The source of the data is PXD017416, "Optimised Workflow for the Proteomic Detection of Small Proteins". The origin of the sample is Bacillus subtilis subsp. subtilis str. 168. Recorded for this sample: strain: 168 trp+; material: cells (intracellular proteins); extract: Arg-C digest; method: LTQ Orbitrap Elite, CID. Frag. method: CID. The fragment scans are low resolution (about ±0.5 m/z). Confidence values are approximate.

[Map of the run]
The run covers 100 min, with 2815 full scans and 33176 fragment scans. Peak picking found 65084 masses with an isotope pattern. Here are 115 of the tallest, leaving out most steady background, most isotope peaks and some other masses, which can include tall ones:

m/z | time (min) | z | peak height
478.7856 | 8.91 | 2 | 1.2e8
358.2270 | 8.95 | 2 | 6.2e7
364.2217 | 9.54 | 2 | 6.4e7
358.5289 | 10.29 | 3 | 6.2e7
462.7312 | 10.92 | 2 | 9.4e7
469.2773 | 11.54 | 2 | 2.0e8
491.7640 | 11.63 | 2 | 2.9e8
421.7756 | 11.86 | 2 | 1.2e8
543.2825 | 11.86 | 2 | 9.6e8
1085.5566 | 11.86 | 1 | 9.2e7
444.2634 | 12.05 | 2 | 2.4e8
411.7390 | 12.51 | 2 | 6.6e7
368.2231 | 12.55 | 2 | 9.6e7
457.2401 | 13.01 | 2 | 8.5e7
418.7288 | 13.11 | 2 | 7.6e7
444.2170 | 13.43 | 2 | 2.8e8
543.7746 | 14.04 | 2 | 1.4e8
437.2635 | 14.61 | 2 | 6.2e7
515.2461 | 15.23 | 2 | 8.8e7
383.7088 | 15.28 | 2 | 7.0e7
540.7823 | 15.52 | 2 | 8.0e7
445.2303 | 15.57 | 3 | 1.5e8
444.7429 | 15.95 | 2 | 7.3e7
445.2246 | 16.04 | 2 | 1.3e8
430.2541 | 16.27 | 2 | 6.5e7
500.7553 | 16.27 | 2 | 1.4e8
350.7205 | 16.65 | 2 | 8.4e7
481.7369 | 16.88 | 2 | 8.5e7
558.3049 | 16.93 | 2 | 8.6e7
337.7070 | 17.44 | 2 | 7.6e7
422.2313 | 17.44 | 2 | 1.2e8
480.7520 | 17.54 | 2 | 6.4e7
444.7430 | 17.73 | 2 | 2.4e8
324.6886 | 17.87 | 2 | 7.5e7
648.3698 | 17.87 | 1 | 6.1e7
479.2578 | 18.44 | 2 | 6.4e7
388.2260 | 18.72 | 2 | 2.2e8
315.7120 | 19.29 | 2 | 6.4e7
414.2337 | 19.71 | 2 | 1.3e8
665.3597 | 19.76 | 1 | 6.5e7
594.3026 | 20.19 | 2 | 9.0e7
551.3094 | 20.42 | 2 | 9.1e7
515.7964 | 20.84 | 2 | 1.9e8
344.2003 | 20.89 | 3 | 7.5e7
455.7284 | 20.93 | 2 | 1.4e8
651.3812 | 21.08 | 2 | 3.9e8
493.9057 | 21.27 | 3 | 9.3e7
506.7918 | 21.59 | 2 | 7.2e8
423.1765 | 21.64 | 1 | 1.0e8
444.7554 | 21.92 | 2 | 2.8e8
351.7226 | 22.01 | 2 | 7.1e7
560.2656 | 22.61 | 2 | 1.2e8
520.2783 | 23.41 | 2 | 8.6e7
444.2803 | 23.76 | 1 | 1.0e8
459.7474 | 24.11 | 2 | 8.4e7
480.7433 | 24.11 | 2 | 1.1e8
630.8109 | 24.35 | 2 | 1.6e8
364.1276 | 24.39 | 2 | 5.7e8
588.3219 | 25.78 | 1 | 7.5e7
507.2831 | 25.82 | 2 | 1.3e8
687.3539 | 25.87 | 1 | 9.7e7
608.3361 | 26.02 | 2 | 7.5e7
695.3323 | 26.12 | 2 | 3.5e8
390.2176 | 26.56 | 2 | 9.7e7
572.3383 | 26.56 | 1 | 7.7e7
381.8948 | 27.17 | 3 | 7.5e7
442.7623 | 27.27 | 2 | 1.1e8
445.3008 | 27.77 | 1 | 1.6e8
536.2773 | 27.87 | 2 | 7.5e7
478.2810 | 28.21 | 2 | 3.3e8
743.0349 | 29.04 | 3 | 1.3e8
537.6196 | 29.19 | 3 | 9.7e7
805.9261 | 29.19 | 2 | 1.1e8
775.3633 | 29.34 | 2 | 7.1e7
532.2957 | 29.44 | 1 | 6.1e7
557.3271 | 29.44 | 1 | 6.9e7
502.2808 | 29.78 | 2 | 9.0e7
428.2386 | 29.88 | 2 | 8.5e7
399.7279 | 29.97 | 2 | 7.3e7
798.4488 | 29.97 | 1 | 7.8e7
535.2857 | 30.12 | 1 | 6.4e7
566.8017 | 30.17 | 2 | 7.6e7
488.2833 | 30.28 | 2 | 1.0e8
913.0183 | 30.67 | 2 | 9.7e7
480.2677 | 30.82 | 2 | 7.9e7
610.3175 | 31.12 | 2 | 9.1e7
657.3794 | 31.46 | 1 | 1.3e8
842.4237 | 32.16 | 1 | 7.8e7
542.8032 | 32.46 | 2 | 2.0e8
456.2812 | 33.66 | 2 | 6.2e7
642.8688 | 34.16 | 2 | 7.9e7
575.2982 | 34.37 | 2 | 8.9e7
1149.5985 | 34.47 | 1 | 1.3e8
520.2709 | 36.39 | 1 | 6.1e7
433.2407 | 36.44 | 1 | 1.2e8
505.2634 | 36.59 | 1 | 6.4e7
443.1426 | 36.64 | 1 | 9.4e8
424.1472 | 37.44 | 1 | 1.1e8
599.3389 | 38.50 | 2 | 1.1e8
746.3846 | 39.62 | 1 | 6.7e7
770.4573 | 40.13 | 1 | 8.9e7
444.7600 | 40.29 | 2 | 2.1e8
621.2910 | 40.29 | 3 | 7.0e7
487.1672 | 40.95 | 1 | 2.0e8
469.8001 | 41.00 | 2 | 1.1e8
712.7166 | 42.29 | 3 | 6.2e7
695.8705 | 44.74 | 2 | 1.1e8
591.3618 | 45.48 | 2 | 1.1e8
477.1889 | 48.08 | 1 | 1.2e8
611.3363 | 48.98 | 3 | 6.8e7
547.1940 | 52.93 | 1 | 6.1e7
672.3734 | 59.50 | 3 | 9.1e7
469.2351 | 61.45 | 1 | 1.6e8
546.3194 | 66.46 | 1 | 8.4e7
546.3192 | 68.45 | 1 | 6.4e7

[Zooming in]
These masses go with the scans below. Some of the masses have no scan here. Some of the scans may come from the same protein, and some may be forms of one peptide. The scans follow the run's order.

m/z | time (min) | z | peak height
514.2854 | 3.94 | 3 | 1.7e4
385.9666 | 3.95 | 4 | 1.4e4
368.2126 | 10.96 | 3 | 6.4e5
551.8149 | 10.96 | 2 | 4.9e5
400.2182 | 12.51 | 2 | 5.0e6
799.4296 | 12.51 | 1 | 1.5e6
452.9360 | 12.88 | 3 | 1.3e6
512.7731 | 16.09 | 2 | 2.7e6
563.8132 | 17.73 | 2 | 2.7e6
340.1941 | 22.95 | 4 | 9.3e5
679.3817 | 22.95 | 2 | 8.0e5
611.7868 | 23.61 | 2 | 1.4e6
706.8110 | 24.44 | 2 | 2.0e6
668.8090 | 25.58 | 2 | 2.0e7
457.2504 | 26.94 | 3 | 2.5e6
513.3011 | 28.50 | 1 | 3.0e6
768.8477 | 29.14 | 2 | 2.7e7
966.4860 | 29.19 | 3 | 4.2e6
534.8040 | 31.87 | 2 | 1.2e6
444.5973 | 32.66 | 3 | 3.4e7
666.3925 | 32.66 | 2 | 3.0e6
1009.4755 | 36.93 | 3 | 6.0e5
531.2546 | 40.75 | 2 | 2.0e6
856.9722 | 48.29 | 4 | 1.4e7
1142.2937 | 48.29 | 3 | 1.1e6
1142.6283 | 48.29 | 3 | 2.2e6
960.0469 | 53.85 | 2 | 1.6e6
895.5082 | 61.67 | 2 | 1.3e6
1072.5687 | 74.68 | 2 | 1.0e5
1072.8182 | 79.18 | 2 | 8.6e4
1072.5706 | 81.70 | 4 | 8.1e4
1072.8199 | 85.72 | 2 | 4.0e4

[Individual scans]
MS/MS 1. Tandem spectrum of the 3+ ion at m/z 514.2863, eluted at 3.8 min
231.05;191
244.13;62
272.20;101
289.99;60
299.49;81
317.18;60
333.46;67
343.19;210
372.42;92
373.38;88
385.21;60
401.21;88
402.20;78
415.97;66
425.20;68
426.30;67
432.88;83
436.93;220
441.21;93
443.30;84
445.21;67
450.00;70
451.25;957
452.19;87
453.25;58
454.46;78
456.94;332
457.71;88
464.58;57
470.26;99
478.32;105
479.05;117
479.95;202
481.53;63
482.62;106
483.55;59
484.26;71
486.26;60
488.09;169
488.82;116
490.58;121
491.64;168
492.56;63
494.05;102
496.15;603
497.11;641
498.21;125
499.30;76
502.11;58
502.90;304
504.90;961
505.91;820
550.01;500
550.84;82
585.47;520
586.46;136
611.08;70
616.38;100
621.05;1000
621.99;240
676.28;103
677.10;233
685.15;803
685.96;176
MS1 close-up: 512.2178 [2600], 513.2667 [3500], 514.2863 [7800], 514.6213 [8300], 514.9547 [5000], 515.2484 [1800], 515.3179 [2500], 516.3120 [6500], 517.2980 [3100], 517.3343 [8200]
Labelled peaks: {"y2 +PR": 272.20, "y5 +ESK": 616.38, "y7^2 +KK": 436.93, "y9^2 +PE": 550.01, "y10^2 +A": 585.47, "y11^2 +A": 621.05, "y12^2 +Q": 685.15, "b5": 443.30, "y4-NH3": 470.26, "b5-H2O": 425.20}
Best match: ATQAAPEKKESKPR (secure, 99%)

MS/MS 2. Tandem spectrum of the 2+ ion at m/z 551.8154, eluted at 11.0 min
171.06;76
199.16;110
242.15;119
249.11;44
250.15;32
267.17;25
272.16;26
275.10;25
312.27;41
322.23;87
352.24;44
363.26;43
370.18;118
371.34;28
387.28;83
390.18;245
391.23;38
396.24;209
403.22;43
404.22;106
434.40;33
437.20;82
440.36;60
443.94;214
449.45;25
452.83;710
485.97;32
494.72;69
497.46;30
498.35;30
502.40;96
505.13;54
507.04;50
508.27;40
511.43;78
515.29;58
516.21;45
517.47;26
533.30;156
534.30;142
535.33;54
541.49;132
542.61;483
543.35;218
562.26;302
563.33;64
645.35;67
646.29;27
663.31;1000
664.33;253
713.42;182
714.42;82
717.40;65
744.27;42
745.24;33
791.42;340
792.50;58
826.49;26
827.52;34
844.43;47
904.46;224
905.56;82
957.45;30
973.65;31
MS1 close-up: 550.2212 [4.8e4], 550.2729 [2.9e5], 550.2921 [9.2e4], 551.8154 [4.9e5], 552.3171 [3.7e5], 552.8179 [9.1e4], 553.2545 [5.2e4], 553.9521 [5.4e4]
Labelled peaks: {"y3 +NTR": 390.18, "y4 +D": 505.13, "y5 +G": 562.26, "y6 +T": 663.31, "y7 +K": 791.42, "y7^2": 396.24, "y8 +I": 904.46, "y8^2": 452.83, "y9^2 +V": 502.40, "b2 +VV": 199.16, "b3 +I": 312.27, "b4 +K": 440.36, "b5 +T": 541.49, "b7 +GD": 713.42, "b8 +N": 827.52, "y6-H2O": 645.35, "y7-H2O^2": 387.28, "y8-H2O^2": 443.94, "a2": 171.06, "parent-H2O^2": 542.61, "y3 M+1": 391.23, "y5 M+1": 563.33, "y6 M+1": 664.33, "b7 M+1": 714.42, "y7 M+1": 792.50, "y8 M+1": 905.56}
Best match: VVIKTGDNTR (secure, 99%)

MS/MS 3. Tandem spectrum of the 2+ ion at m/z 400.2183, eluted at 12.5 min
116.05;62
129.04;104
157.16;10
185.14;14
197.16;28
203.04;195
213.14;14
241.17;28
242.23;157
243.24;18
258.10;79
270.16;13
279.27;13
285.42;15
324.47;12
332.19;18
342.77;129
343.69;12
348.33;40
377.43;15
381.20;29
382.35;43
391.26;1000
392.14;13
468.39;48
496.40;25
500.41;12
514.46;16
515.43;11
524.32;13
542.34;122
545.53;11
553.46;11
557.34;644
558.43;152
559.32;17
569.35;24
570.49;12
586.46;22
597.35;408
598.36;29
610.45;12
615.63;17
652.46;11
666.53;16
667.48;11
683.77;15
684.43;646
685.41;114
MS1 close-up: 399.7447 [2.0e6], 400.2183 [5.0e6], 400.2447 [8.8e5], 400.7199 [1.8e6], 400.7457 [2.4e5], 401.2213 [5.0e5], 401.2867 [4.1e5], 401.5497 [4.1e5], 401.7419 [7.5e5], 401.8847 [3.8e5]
Labelled peaks: {"y1 +P": 116.05, "y2 +S": 203.04, "y5 +PIE": 542.34, "b2 +TR": 258.10, "b4 +PI": 468.39, "b5 +E": 597.35, "b6 +S": 684.43, "b6^2": 342.77, "b2-NH3": 241.17, "a5": 569.35, "parent-H2O^2": 391.26, "b5 M+1": 598.36, "b6 M+1": 685.41}
Best match: TRPIESP (probable, 95%)

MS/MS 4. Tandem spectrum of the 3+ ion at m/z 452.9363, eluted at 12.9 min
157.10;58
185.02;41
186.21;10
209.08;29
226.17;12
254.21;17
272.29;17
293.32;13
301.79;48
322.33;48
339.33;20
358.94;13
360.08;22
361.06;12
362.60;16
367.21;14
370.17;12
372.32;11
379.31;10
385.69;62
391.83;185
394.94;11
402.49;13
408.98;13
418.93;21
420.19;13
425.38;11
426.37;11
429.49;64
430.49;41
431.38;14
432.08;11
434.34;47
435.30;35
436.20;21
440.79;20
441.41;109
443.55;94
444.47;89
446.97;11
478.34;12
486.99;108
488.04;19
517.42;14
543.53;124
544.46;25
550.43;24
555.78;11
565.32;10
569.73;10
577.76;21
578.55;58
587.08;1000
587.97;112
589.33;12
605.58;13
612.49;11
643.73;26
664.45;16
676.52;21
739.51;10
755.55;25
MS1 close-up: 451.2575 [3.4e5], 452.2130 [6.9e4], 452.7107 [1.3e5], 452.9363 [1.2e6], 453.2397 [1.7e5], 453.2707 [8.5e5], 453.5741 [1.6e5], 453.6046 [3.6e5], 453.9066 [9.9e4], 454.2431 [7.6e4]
Labelled peaks: {"y5^2": 301.79, "y8^2 +IKE": 486.99, "y9^2 +L": 543.53, "y10^2 +S": 587.08, "y10^3": 391.83, "y11^2 +L": 643.73, "b2 +AL": 185.02, "b7": 755.55}
Best match: ALSLIKENGQKR (secure, 99%)

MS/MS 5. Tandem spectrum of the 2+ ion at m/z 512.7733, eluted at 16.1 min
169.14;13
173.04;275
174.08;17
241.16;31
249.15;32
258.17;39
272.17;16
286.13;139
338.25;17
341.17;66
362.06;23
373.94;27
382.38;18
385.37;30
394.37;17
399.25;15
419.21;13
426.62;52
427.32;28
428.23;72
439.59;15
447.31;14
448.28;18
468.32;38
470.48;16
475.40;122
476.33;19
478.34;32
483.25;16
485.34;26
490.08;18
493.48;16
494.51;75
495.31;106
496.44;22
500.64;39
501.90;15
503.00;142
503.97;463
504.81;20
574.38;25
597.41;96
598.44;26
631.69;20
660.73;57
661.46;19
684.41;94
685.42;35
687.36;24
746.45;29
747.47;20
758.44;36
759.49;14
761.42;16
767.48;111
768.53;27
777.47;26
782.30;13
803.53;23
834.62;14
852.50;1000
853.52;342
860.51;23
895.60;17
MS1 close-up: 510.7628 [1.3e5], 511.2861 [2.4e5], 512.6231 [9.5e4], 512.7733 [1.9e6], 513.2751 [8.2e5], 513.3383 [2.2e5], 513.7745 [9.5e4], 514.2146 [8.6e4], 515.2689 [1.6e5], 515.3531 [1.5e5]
Against scan 3, the neutral mass is about 225.11 Da heavier. The peaks in common include that scan's b2, b4, b5 and b6. Moved by the same mass: scan 3's y1 to 341.17 (y4 here), y2 to 428.23 (y5 here), y5 to 767.48 (y8 here).
Labelled peaks: {"y2 +PG": 173.04, "y4 +PA": 341.17, "y5 +S": 428.23, "y8 +PIE": 767.48, "b2 +TR": 258.17, "b4 +PI": 468.32, "b5 +E": 597.41, "b6 +S": 684.41, "b8 +PA": 852.50, "b9^2 +P": 475.40, "b2-NH3": 241.16, "parent-H2O^2": 503.97, "b5 M+1": 598.44, "b6 M+1": 685.42, "y8 M+1": 768.53, "b8 M+1": 853.52}
Best match: TRPIESPAPG (secure, 99%)

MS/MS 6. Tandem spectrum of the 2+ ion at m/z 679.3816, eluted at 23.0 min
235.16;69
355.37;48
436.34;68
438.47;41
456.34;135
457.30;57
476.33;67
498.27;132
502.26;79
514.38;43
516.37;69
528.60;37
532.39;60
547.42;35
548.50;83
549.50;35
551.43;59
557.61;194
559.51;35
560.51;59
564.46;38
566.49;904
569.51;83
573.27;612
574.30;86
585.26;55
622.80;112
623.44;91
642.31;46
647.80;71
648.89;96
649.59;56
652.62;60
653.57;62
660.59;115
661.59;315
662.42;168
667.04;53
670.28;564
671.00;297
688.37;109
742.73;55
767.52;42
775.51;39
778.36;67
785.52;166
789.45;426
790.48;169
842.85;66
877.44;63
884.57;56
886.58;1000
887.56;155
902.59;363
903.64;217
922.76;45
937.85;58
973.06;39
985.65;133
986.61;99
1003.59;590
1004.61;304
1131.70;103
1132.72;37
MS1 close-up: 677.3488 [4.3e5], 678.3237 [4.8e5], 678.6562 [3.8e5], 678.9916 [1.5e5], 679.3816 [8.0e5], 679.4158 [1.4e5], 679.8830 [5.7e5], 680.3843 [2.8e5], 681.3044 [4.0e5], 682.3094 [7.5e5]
Labelled peaks: {"y3 +NFR": 436.34, "y4 +H": 573.27, "y5 +D": 688.37, "y6 +T": 789.45, "y7 +L": 902.59, "y8 +T": 1003.59, "y8^2": 502.26, "y9 +K": 1131.70, "y9^2": 566.49, "y10^2 +L": 622.80, "b3 +LLK": 355.37, "b4 +T": 456.34, "b5 +L": 569.51, "b7 +TD": 785.52, "b8 +H": 922.76, "y7-H2O": 884.57, "y8-H2O": 985.65, "y9-H2O^2": 557.61, "b4-H2O": 438.47, "b5-H2O": 551.43, "b6-H2O": 652.62, "b6-NH3": 653.57, "b7-H2O": 767.52, "parent-H2O^2": 670.28, "b4 M+1": 457.30, "y4 M+1": 574.30, "y6 M+1": 790.48, "y7 M+1": 903.64, "y8-H2O M+1": 986.61, "y8 M+1": 1004.61, "y9 M+1": 1132.72}
Best match: LLKTLTDHNFR (secure, 99%)

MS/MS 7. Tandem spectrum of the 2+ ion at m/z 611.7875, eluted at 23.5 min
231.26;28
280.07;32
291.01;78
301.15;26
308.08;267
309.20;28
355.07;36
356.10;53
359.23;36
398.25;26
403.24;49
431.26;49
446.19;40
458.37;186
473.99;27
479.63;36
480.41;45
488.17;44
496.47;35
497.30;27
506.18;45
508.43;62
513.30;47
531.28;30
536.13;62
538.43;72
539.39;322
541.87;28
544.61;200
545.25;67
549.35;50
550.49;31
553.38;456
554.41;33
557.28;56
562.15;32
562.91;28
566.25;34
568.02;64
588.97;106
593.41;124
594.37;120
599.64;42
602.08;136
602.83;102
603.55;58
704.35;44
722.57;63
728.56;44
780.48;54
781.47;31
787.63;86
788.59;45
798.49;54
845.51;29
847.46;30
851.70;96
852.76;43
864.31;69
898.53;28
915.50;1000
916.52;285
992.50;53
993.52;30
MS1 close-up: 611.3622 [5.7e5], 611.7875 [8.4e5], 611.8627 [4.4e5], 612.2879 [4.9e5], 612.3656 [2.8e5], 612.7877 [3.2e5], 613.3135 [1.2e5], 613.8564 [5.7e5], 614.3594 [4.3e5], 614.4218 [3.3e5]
Labelled peaks: {"y2 +LV": 231.26, "y3 +K": 359.23, "y6 +C[Carbamidomethyl]GQ": 704.35, "y8 +PN": 915.50, "y8^2": 458.37, "b2 +FC[Carbamidomethyl]": 308.08, "b7": 864.31, "b8 +K": 992.50, "b9^2 +L": 553.38, "y8-NH3": 898.53, "a2": 280.07, "y8 M+1": 916.52, "b8 M+1": 993.52}
Best match: FC[Carbamidomethyl]PNC[Carbamidomethyl]GQKLV (secure, 99%)

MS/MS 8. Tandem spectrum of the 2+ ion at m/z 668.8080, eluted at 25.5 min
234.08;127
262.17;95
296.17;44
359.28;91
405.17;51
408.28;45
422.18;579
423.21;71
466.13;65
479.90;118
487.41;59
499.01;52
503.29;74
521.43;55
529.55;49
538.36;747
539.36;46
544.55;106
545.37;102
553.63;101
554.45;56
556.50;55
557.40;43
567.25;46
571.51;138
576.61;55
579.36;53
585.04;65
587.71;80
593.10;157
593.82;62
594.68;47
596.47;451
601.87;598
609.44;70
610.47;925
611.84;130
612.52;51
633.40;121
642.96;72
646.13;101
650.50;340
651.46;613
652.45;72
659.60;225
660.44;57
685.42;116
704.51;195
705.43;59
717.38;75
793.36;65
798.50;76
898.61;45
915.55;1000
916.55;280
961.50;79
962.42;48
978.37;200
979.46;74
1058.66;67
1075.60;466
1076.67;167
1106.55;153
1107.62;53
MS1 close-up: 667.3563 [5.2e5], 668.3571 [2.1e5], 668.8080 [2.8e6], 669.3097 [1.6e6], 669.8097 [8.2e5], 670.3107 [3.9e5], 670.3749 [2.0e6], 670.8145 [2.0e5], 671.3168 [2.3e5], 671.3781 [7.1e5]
Relative to scan 7, this peptide measures about 114.04 Da heavier. Shared peaks include that scan's y3, y6 and y8. Moved by the same mass, divided by the ion's charge: that scan's b2 to 422.18 (b3 here), b7 to 978.37 (b8 here), b8 to 1106.55 (b9 here), b9^2 to 610.47 (b10^2 here).
Labelled peaks: {"y3 +KLV": 359.28, "y4 +Q": 487.41, "y5 +G": 544.55, "y6 +C[Carbamidomethyl]": 704.51, "y8 +PN": 915.55, "y9 +C[Carbamidomethyl]": 1075.60, "y9^2": 538.36, "y10^2 +F": 611.84, "b2 +NF": 262.17, "b3 +C[Carbamidomethyl]": 422.18, "b5 +PN": 633.40, "b6 +C[Carbamidomethyl]": 793.36, "b8 +GQ": 978.37, "b9 +K": 1106.55, "b10^2 +L": 610.47, "y8-NH3": 898.61, "y9-NH3": 1058.66, "b3-NH3": 405.17, "b8-NH3": 961.50, "a2": 234.08, "b3 M+1": 423.21, "y6 M+1": 705.43, "y8 M+1": 916.55, "b8-NH3 M+1": 962.42, "b8 M+1": 979.46, "y9 M+1": 1076.67, "b9 M+1": 1107.62}
Best match: NFC[Carbamidomethyl]PNC[Carbamidomethyl]GQKLV (secure, 99%)

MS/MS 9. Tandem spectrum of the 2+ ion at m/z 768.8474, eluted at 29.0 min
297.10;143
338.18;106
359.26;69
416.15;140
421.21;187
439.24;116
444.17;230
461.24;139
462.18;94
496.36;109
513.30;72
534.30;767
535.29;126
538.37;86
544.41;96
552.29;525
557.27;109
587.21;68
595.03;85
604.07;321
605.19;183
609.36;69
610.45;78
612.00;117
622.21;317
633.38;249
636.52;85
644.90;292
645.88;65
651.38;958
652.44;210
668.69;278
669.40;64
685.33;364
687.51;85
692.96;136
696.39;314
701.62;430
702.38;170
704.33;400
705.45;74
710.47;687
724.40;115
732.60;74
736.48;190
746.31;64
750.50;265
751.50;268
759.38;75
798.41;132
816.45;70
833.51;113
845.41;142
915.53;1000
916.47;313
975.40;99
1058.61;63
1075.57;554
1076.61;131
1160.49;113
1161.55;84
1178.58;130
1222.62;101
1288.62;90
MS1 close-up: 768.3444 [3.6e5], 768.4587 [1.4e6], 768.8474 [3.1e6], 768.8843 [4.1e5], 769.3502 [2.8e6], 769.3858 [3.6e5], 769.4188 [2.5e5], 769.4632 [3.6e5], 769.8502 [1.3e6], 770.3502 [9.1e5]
Compared with scan 8, the neutral mass is about 200.08 Da heavier. Shared peaks include that scan's y3, y5, y6, y8, y9, y9^2 and y10^2. Shifted by that mass, divided by the ion's charge: scan 8's b3 to 622.21 (b5 here), b5 to 833.51 (b7 here), b8 to 1178.58 (b10 here), b10^2 to 710.47 (b12^2 here).
Labelled peaks: {"y3 +KLV": 359.26, "y5 +GQ": 544.41, "y6 +C[Carbamidomethyl]": 704.33, "y8 +PN": 915.53, "y9 +C[Carbamidomethyl]": 1075.57, "y9^2": 538.37, "y10 +F": 1222.62, "y10^2": 612.00, "b5": 622.21, "b7 +PN": 833.51, "b10 +C[Carbamidomethyl]GQ": 1178.58, "b12^2 +KL": 710.47, "y9-NH3": 1058.61, "b3-H2O": 297.10, "b4-H2O": 444.17, "b7-NH3": 816.45, "b8-H2O": 975.40, "b10-H2O": 1160.49, "b11-H2O": 1288.62, "y6 M+1": 705.45, "y8 M+1": 916.47, "y9 M+1": 1076.61, "b10-H2O M+1": 1161.55}
Best match: EANFC[Carbamidomethyl]PNC[Carbamidomethyl]GQKLV (secure, 99%)

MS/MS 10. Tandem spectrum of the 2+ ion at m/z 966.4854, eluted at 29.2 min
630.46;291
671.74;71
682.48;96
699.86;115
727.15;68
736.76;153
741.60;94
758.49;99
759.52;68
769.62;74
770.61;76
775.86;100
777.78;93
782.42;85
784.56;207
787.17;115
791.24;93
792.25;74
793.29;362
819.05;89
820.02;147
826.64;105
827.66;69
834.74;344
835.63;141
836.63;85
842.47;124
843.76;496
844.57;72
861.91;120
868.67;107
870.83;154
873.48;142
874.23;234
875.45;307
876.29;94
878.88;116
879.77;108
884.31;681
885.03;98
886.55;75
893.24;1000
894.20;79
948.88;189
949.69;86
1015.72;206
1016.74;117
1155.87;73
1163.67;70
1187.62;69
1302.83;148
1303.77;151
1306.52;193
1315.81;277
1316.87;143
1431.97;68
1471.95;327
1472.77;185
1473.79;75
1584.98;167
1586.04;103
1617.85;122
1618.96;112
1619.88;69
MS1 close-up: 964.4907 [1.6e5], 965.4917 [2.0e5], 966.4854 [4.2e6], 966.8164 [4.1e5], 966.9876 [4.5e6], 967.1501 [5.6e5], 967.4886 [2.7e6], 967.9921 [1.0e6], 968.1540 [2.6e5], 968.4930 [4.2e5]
Labelled peaks: nothing assigned
Best match: unidentified

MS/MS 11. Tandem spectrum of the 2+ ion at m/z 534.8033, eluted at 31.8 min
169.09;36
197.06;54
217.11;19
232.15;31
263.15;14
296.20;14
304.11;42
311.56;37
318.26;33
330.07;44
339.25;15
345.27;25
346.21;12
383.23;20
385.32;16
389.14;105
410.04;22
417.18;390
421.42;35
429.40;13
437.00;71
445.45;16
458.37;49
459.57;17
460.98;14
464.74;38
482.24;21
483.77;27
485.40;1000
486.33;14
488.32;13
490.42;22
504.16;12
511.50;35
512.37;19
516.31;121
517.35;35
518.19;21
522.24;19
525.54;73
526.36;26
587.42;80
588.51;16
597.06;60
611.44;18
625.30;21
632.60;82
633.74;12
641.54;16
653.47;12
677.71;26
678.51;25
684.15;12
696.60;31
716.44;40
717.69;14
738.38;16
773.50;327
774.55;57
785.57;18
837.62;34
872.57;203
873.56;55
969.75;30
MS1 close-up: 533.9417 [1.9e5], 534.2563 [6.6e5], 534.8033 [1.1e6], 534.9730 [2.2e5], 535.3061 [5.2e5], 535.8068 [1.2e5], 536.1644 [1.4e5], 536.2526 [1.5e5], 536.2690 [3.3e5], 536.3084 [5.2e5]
Labelled peaks: {"y2 +GR": 232.15, "y3 +I": 345.27, "y4 +L": 458.37, "y5 +E": 587.42, "y6 +E": 716.44, "y7 +G": 773.50, "y8 +V": 872.57, "y8^2": 437.00, "y9 +P": 969.75, "y9^2": 485.40, "b2 +VP": 197.06, "b5 +VGE": 482.24, "b8 +ELI": 837.62, "y4 M+1": 459.57, "y5 M+1": 588.51, "y7 M+1": 774.55, "y8 M+1": 873.56}
Best match: VPVGEELIGR (secure, 99%)

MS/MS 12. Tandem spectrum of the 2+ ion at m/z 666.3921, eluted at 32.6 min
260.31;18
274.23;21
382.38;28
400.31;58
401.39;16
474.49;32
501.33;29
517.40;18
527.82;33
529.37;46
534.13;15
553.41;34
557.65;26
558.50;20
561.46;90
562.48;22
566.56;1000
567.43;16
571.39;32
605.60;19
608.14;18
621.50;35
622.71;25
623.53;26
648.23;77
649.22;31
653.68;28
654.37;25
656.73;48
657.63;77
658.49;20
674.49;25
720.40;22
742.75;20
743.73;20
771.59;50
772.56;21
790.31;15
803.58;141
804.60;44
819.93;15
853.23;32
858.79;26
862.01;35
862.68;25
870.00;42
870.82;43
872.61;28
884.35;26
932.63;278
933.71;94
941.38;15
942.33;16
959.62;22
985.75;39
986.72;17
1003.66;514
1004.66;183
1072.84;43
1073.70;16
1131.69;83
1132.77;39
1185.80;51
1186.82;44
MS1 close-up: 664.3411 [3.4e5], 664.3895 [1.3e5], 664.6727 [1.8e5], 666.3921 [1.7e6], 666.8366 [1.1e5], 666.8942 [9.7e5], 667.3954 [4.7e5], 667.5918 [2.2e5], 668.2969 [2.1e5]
Labelled peaks: {"y2 +IK": 260.31, "y4 +TL": 474.49, "y5 +S": 561.46, "y6 +I": 674.49, "y7 +E": 803.58, "y8 +E": 932.63, "y9 +A": 1003.66, "y10 +K": 1131.69, "y10^2": 566.56, "b4": 400.31, "b5 +E": 529.37, "b7 +EI": 771.59, "b9 +ST": 959.62, "b11 +LI": 1185.80, "b4-H2O": 382.38, "a5": 501.33, "b4 M+1": 401.39, "y5 M+1": 562.48, "b7 M+1": 772.56, "y7 M+1": 804.60, "y8 M+1": 933.71, "y9 M+1": 1004.66, "y10 M+1": 1132.77, "b11 M+1": 1186.82}
Best match: SIKAEEISTLIK (secure, 99%)

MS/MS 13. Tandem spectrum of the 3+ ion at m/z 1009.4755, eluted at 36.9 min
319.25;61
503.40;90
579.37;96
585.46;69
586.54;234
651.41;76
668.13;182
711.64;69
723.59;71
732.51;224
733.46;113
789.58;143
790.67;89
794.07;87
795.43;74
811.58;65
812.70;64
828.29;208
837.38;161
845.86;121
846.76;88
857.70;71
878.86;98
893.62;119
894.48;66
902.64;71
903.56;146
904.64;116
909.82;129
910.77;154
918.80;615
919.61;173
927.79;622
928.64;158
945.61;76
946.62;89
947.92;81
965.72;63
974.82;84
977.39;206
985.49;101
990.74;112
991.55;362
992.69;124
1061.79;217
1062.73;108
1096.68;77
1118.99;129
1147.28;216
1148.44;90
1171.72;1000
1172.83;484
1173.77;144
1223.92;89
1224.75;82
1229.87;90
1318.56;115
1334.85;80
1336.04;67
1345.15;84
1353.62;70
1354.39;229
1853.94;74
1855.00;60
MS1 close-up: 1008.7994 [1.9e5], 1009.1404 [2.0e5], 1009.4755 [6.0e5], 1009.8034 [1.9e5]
Labelled peaks: {"y3 +GSR": 319.25, "y5 +LA": 503.40, "y7 +TQ": 732.51, "y9 +NV": 945.61, "y11 +PE": 1171.72, "y11^2": 586.54, "y12 +Y": 1334.85, "y12^2": 668.13, "y13^2 +S": 711.64, "y21^2": 1118.99, "b6": 579.37, "b8 +PI": 789.58, "b9 +N": 903.56, "b18^2": 927.79, "b25^2": 1318.56, "b26^2 +A": 1354.39, "b16-H2O^2": 794.07, "b17-H2O^2": 837.38, "b18-H2O^2": 918.80, "b26-H2O^2": 1345.15, "y7 M+1": 733.46, "y11 M+1": 1172.83, "y12 M+1": 1336.04}
Best match: HIAAGEPINPN[Deamidated]DDTSASYPENVTQLAGSR selected as M+1 (favoured, 70%); else HIAAGEPINPNDDTSASYPENVTQ[Deamidated]LAGSR selected as M+1 (outside chance, 15%)

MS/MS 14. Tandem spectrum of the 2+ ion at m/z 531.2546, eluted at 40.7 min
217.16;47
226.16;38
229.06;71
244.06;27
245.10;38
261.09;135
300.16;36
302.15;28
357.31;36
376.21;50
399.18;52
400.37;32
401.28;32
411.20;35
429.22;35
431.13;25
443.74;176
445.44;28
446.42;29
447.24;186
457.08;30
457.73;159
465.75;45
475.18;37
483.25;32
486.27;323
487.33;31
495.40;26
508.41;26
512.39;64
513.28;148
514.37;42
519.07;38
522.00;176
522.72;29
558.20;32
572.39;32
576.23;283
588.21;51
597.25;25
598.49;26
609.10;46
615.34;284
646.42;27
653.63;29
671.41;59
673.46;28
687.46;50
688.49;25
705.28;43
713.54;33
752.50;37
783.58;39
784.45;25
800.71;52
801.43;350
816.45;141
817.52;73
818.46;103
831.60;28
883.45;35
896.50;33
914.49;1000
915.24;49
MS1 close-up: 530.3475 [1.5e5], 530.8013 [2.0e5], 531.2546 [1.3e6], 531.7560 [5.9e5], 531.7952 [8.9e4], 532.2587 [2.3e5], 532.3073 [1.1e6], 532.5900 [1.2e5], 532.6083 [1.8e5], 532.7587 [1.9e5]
Labelled peaks: {"y2 +IE": 261.09, "y3 +W": 447.24, "y4 +E": 576.23, "y5 +E": 705.28, "y6 +L": 818.46, "b3 +DKL": 357.31, "b4 +E": 486.27, "b5 +E": 615.34, "b6 +W": 801.43, "b7 +I": 914.49, "b7^2": 457.73, "y3-H2O": 429.22, "b2-H2O": 226.16, "b5-H2O": 597.25, "b7-H2O": 896.50, "parent-H2O^2": 522.00, "b4 M+1": 487.33}
Best match: DKLEEWIE (probable, 90%)

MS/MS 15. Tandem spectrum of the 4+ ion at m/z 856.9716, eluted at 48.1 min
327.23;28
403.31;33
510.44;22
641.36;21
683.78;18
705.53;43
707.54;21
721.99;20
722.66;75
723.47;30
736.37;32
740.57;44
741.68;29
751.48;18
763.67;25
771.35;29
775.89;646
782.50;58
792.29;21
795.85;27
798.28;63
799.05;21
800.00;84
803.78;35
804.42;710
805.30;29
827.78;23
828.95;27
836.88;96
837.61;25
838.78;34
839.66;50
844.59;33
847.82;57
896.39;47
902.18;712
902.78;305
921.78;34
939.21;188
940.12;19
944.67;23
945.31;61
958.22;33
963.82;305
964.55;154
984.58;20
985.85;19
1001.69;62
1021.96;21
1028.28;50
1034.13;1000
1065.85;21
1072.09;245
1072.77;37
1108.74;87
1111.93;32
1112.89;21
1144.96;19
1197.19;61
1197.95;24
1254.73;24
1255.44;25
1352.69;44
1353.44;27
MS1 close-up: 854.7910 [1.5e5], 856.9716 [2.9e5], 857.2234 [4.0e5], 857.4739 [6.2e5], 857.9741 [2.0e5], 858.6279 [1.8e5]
Labelled peaks: {"y17^2": 921.78, "y24^3": 836.88, "y26^3 +PV": 902.18, "y28^3 +GQ": 963.82, "b3 +IVN": 327.23}
Best match: IVNPLGQPVDGLGPILTSKTRPIESPAPGVMDR (probable, 85%)

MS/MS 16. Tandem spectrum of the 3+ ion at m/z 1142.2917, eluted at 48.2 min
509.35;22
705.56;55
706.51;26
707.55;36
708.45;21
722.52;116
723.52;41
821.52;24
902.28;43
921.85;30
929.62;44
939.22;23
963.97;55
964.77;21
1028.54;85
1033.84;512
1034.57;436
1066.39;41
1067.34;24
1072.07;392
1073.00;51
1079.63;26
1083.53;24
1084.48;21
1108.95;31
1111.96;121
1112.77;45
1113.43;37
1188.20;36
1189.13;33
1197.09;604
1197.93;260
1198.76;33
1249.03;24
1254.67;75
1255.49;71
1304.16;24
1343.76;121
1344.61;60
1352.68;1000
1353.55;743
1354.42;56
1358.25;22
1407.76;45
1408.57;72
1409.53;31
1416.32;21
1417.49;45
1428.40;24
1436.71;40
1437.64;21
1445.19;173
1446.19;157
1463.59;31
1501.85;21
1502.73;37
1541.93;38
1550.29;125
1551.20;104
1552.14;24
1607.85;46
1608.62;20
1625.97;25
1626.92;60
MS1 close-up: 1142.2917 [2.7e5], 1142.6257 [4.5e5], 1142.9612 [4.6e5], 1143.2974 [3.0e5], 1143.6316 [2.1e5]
Labelled peaks: {"y9": 929.62, "y19^2": 1034.57, "y21^2 +GP": 1111.96, "y23^2 +GL": 1197.09, "y26^2 +PVD": 1352.68, "y28^2 +GQ": 1445.19, "y30^2 +PL": 1550.29, "y31^3 +N": 1072.07, "b7": 722.52, "b32^2": 1625.97, "b7 M+1": 723.52}
Best match: IVNPLGQPVDGLGPILTSKTRPIESPAPGVMDR (probable, 90%)

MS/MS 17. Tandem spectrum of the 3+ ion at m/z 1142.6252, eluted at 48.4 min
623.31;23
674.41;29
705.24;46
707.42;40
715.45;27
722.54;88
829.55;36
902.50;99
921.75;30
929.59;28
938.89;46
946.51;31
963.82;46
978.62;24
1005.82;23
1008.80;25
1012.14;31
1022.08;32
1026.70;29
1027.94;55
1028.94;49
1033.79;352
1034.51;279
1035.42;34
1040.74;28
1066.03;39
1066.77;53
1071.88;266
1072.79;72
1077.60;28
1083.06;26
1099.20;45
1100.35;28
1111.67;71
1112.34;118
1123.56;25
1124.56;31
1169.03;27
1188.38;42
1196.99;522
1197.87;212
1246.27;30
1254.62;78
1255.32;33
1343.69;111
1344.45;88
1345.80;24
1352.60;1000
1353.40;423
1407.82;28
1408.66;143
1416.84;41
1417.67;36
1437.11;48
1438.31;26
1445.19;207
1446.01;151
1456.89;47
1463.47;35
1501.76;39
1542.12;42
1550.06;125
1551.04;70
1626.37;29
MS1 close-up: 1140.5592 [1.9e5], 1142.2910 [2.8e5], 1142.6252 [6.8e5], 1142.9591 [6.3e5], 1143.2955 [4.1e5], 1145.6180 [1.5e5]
Labelled peaks: nothing assigned
Best match: no confident match

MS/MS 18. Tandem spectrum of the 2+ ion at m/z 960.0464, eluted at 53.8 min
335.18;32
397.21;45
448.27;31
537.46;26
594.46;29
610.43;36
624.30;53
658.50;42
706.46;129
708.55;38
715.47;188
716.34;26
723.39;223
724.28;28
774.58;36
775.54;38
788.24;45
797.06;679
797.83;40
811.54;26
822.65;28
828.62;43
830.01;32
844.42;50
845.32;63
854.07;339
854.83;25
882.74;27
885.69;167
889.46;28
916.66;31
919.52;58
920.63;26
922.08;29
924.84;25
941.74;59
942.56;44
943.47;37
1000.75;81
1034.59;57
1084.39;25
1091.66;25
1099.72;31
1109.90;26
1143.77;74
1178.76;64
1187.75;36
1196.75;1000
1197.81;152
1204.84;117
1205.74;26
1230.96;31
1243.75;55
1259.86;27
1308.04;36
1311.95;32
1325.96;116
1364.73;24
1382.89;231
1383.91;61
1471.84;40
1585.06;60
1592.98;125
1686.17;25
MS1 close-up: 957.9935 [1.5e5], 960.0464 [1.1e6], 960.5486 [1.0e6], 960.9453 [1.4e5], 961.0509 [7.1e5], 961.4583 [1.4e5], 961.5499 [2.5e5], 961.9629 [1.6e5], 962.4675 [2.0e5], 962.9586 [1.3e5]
Labelled peaks: {"y3 +TSK": 335.18, "y4 +L": 448.27, "y6 +PI": 658.50, "y7 +G": 715.47, "y8 +L": 828.62, "y9 +G": 885.69, "y10 +D": 1000.75, "y11 +V": 1099.72, "y12 +P": 1196.75, "y13 +Q[Deamidated]": 1325.96, "y14 +G": 1382.89, "y16 +PL": 1592.98, "y16^2": 797.06, "y17^2 +N": 854.07, "b5": 537.46, "b6 +G": 594.46, "b7 +Q[Deamidated]": 723.39, "b9 +PV": 919.52, "b10 +D": 1034.59, "b11 +G": 1091.66, "b12 +L": 1204.84, "b15 +GPI": 1471.84, "b16 +L": 1585.06, "b17 +T": 1686.17, "y8-NH3": 811.54, "y12-H2O": 1178.76, "y14-H2O": 1364.73, "b7-NH3": 706.46, "b12-NH3": 1187.75, "b13-H2O": 1243.75, "y7 M+1": 716.34, "b7 M+1": 724.28, "b9 M+1": 920.63, "y12 M+1": 1197.81, "b12 M+1": 1205.74, "y14 M+1": 1383.91}
Best match: IVNPLGQ[Deamidated]PVDGLGPILTSK (secure, 99%)

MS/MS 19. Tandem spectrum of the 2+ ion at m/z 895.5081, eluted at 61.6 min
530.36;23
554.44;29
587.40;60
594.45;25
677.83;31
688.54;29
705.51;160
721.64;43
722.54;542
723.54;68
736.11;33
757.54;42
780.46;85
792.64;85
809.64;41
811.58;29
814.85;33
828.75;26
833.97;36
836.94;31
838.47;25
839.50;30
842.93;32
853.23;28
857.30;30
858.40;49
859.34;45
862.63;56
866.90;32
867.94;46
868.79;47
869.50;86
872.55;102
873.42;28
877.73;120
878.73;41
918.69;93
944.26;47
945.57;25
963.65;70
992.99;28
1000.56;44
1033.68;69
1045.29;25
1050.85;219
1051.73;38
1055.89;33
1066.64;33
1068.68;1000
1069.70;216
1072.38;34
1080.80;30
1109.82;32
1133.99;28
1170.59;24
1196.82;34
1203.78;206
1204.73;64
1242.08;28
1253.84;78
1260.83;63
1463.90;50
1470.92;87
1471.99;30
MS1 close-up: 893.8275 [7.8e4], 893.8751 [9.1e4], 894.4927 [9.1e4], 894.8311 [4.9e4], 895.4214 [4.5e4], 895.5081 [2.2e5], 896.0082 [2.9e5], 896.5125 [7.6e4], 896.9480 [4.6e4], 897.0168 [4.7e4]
Compared with scan 18, the neutral mass is about 129.08 Da lighter. Shared peaks include that scan's b6. Shifted by that mass: that scan's y13 to 1196.82 (y12 here), y14 to 1253.84 (y13 here), y16 to 1463.90 (y15 here).
Labelled peaks: {"y5": 530.36, "y6 +G": 587.40, "y8 +GL": 757.54, "y9 +D": 872.55, "y11 +PV": 1068.68, "y12 +Q": 1196.82, "y13 +G": 1253.84, "y15 +PL": 1463.90, "b6": 594.45, "b7 +Q": 722.54, "b9 +PV": 918.69, "b10 +D": 1033.68, "b12 +GL": 1203.78, "b13 +G": 1260.83, "b15 +PI": 1470.92, "b7-NH3": 705.51, "b7 M+1": 723.54, "y9 M+1": 873.42, "y11 M+1": 1069.70, "b12 M+1": 1204.73, "b15 M+1": 1471.99}
Best match: IVNPLGQPVDGLGPILTS (secure, 99%)

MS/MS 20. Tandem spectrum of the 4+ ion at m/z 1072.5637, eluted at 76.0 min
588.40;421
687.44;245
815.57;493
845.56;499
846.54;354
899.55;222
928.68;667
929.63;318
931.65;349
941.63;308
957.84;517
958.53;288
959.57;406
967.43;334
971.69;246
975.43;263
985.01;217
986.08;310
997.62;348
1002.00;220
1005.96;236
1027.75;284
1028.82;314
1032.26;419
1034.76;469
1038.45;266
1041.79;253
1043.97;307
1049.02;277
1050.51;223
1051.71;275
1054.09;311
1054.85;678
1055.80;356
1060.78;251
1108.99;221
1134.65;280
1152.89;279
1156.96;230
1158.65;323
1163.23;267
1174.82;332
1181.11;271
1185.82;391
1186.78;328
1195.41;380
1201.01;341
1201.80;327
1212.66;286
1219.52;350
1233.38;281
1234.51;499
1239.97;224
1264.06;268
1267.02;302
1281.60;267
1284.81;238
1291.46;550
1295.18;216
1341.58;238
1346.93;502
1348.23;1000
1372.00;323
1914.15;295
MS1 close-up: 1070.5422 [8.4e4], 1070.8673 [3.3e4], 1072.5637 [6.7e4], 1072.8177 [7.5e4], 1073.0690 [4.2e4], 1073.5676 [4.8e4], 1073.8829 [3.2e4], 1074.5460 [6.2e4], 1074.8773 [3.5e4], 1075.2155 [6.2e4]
Labelled peaks: {"y6": 588.40, "y7 +V": 687.44, "y8 +Q": 815.57, "y9 +I": 928.68, "y10 +V": 1027.75, "y13 +VGT": 1284.81, "b9": 959.57, "b19^2": 1108.99, "b26^3": 1002.00, "b35^3": 1291.46, "b9-H2O": 941.63, "y28^3 or b27^3": 1034.76, "y12 or b11": 1185.82, "b32^3 or b21-H2O^2": 1201.01, "y9 M+1": 929.63}
Best match: SIKAEEISTLIKQQIQNYQSDIEVQDVGTVIQVGDGIAR selected as M+1 (outside chance, 15%); else SIKAEEISTLIKQQIQN[Deamidated]YQSDIEVQDVGTVIQVGDGIAR (outside chance, 15%); else SIKAEEISTLIKQQIQ[Deamidated]NYQSDIEVQDVGTVIQVGDGIAR (outside chance, 15%); else SIKAEEISTLIKQQ[Deamidated]IQNYQSDIEVQDVGTVIQVGDGIAR (outside chance, 15%)

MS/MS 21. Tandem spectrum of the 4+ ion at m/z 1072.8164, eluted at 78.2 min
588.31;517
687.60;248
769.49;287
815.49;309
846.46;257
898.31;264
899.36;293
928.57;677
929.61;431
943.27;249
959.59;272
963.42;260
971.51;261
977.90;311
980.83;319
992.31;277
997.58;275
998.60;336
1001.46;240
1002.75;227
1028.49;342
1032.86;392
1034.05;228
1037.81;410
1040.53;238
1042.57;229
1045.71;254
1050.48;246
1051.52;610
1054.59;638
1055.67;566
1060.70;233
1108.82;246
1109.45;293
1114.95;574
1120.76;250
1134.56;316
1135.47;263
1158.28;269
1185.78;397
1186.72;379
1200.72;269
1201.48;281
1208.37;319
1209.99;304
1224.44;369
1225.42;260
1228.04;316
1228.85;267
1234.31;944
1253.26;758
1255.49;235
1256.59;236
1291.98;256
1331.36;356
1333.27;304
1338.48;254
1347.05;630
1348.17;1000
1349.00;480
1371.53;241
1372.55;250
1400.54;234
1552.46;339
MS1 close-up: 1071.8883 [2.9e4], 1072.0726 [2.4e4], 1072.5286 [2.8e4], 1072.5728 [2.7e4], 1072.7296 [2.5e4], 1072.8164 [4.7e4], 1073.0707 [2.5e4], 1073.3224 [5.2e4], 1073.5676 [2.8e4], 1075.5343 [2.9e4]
Labelled peaks: {"y6": 588.31, "y7 +V": 687.60, "y8 +Q": 815.49, "y9 +I": 928.57, "b9": 959.59, "b19^2": 1109.45, "b21^2 +SD": 1209.99, "b23^2 +IE": 1331.36, "b30^3": 1120.76, "b33^3 +IQV": 1234.31, "b34^3 +G": 1253.26, "b37^3 +DGI": 1348.17, "y12 or b11": 1185.78, "y9 M+1": 929.61}
Best match: SIKAEEISTLIKQ[Deamidated]QIQNYQSDIEVQDVGTVIQVGDGIAR selected as M+1 (uncertain, 55%); else SIKAEEISTLIKQQIQNYQSDIEVQ[Deamidated]DVGTVIQVGDGIAR selected as M+1 (outside chance, 5%)

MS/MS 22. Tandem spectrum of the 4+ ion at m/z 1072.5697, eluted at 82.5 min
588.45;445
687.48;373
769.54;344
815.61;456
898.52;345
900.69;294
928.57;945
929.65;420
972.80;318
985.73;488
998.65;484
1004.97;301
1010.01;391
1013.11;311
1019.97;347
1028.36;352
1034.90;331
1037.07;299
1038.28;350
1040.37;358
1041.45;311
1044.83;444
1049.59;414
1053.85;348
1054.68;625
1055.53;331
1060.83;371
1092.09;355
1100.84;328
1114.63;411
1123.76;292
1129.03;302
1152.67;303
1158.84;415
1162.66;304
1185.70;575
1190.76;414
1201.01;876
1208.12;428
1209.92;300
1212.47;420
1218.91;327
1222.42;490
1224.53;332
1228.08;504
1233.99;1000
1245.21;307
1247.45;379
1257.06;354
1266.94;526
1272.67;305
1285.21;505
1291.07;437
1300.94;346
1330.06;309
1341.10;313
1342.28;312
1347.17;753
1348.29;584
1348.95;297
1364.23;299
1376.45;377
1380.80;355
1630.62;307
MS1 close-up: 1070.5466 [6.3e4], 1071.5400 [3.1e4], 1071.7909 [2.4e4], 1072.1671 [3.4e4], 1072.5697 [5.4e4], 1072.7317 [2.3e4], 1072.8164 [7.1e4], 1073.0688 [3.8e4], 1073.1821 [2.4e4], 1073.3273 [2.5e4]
Labelled peaks: {"y6": 588.45, "y7 +V": 687.48, "y8 +Q": 815.61, "y9 +I": 928.57, "b18^2": 1044.83, "b21^2 +QSD": 1209.92, "b29^2": 1630.62, "y28^3 or b27^3": 1034.90, "y12 or b11": 1185.70, "y9 M+1": 929.65}
Best match: SIKAEEISTLIKQQIQNYQSDIEVQDVGTVIQVGDGIAR selected as M+1 (outside chance, 30%); else SIKAEEISTLIKQQIQNYQ[Deamidated]SDIEVQDVGTVIQVGDGIAR (outside chance, 15%); else SIKAEEISTLIKQQIQ[Deamidated]NYQSDIEVQDVGTVIQVGDGIAR (outside chance, 10%); else SIKAEEISTLIKQQ[Deamidated]IQNYQSDIEVQDVGTVIQVGDGIAR (outside chance, 10%)

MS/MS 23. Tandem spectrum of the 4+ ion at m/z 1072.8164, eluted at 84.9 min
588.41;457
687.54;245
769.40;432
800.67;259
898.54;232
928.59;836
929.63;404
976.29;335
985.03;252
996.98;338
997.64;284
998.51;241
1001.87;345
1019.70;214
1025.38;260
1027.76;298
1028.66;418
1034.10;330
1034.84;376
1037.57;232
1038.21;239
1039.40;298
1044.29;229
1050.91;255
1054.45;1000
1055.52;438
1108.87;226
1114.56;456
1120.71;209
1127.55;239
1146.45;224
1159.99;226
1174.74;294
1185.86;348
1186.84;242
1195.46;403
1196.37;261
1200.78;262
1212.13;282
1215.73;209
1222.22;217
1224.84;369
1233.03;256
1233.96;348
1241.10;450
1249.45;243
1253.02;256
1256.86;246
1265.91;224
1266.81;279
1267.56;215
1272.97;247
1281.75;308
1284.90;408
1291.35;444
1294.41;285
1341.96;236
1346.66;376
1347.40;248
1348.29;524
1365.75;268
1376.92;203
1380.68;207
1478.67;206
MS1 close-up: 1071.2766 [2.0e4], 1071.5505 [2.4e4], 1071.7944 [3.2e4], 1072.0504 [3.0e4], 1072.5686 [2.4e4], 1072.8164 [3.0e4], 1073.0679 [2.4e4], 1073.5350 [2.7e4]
Labelled peaks: {"y6": 588.41, "y7 +V": 687.54, "y9 +IQ": 928.59, "y10 +V": 1027.76, "y13 +VGT": 1284.90, "b37^3": 1348.29, "b11 or y12": 1185.86, "b22^2 or y13-H2O": 1266.81, "y9 M+1": 929.63}
Best match: SIKAEEISTLIKQ[Deamidated]QIQNYQSDIEVQDVGTVIQVGDGIAR selected as M+1 (uncertain, 40%); else SIKAEEISTLIKQQIQNYQSDIEVQ[Deamidated]DVGTVIQVGDGIAR selected as M+1 (outside chance, 20%)

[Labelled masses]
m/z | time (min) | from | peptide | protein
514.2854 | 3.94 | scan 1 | ATQAAPEKKESKPR | yugI
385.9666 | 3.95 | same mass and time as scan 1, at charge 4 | ATQAAPEKKESKPR | yugI
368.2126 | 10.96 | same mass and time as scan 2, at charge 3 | VVIKTGDNTR | yrbF
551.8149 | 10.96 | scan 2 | VVIKTGDNTR | yrbF
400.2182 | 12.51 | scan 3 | TRPIESP | atpA
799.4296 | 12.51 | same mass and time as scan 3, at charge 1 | TRPIESP | atpA
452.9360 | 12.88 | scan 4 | ALSLIKENGQKR | darA
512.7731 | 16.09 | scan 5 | TRPIESPAPG | atpA
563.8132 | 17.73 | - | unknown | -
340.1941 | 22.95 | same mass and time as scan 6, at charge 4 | LLKTLTDHNFR | darA
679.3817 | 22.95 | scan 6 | LLKTLTDHNFR | darA
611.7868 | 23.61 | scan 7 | FC[Carbamidomethyl]PNC[Carbamidomethyl]GQKLV | ydjI
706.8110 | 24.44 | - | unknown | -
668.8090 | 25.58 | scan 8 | NFC[Carbamidomethyl]PNC[Carbamidomethyl]GQKLV | ydjI
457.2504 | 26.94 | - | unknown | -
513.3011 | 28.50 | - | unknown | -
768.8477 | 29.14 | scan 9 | EANFC[Carbamidomethyl]PNC[Carbamidomethyl]GQKLV | ydjI
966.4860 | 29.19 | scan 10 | unknown | -
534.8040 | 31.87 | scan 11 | VPVGEELIGR | atpA
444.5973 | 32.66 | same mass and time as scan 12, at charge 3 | SIKAEEISTLIK | atpA
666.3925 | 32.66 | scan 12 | SIKAEEISTLIK | atpA
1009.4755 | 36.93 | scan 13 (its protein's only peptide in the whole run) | HIAAGEPINPN[Deamidated]DDTSASYPENVTQLAGSR selected as M+1 (uncertain) | ydeJ (rests on one peptide)
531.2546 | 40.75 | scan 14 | DKLEEWIE | yugI
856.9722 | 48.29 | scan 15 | IVNPLGQPVDGLGPILTSKTRPIESPAPGVMDR | atpA
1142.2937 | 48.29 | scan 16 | IVNPLGQPVDGLGPILTSKTRPIESPAPGVMDR | atpA
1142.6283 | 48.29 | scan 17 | unknown | -
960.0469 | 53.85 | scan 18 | IVNPLGQ[Deamidated]PVDGLGPILTSK | atpA
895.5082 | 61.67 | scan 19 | IVNPLGQPVDGLGPILTS | atpA
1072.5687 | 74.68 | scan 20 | SIKAEEISTLIKQQIQNYQSDIEVQDVGTVIQVGDGIAR selected as M+1 (only a guess) | atpA, if the peptide is right
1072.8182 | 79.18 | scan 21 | SIKAEEISTLIKQ[Deamidated]QIQNYQSDIEVQDVGTVIQVGDGIAR selected as M+1 (uncertain) | atpA, if the peptide is right
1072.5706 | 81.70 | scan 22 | SIKAEEISTLIKQQIQNYQSDIEVQDVGTVIQVGDGIAR selected as M+1 (only a guess) | atpA, if the peptide is right
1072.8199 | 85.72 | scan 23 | SIKAEEISTLIKQ[Deamidated]QIQNYQSDIEVQDVGTVIQVGDGIAR selected as M+1 (only a guess) | atpA, if the peptide is right

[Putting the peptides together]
- Scans 1 and 14: 2 peptides of General stress protein 13 (yugI, P80870). These scans cover residues 78-91 and 113-120 of its 130 residues.
- Scans 3, 5, 11, 12, 15, 16, 18 and 19: 7 peptides of ATP synthase subunit alpha (atpA, P37808). These scans cover residues 2-13 and 97-139 of its 502 residues. Scans 20, 21, 22 and 23 may belong here too.
- Scans 4 and 6: 2 peptides of Cyclic di-AMP receptor A (darA, P37538). These scans cover residues 16-26 and 56-67 of its 109 residues.
- Scans 7, 8 and 9: 3 peptides of Uncharacterized protein YdjI (ydjI, O34789). These scans cover residues 311-323 of its 323 residues.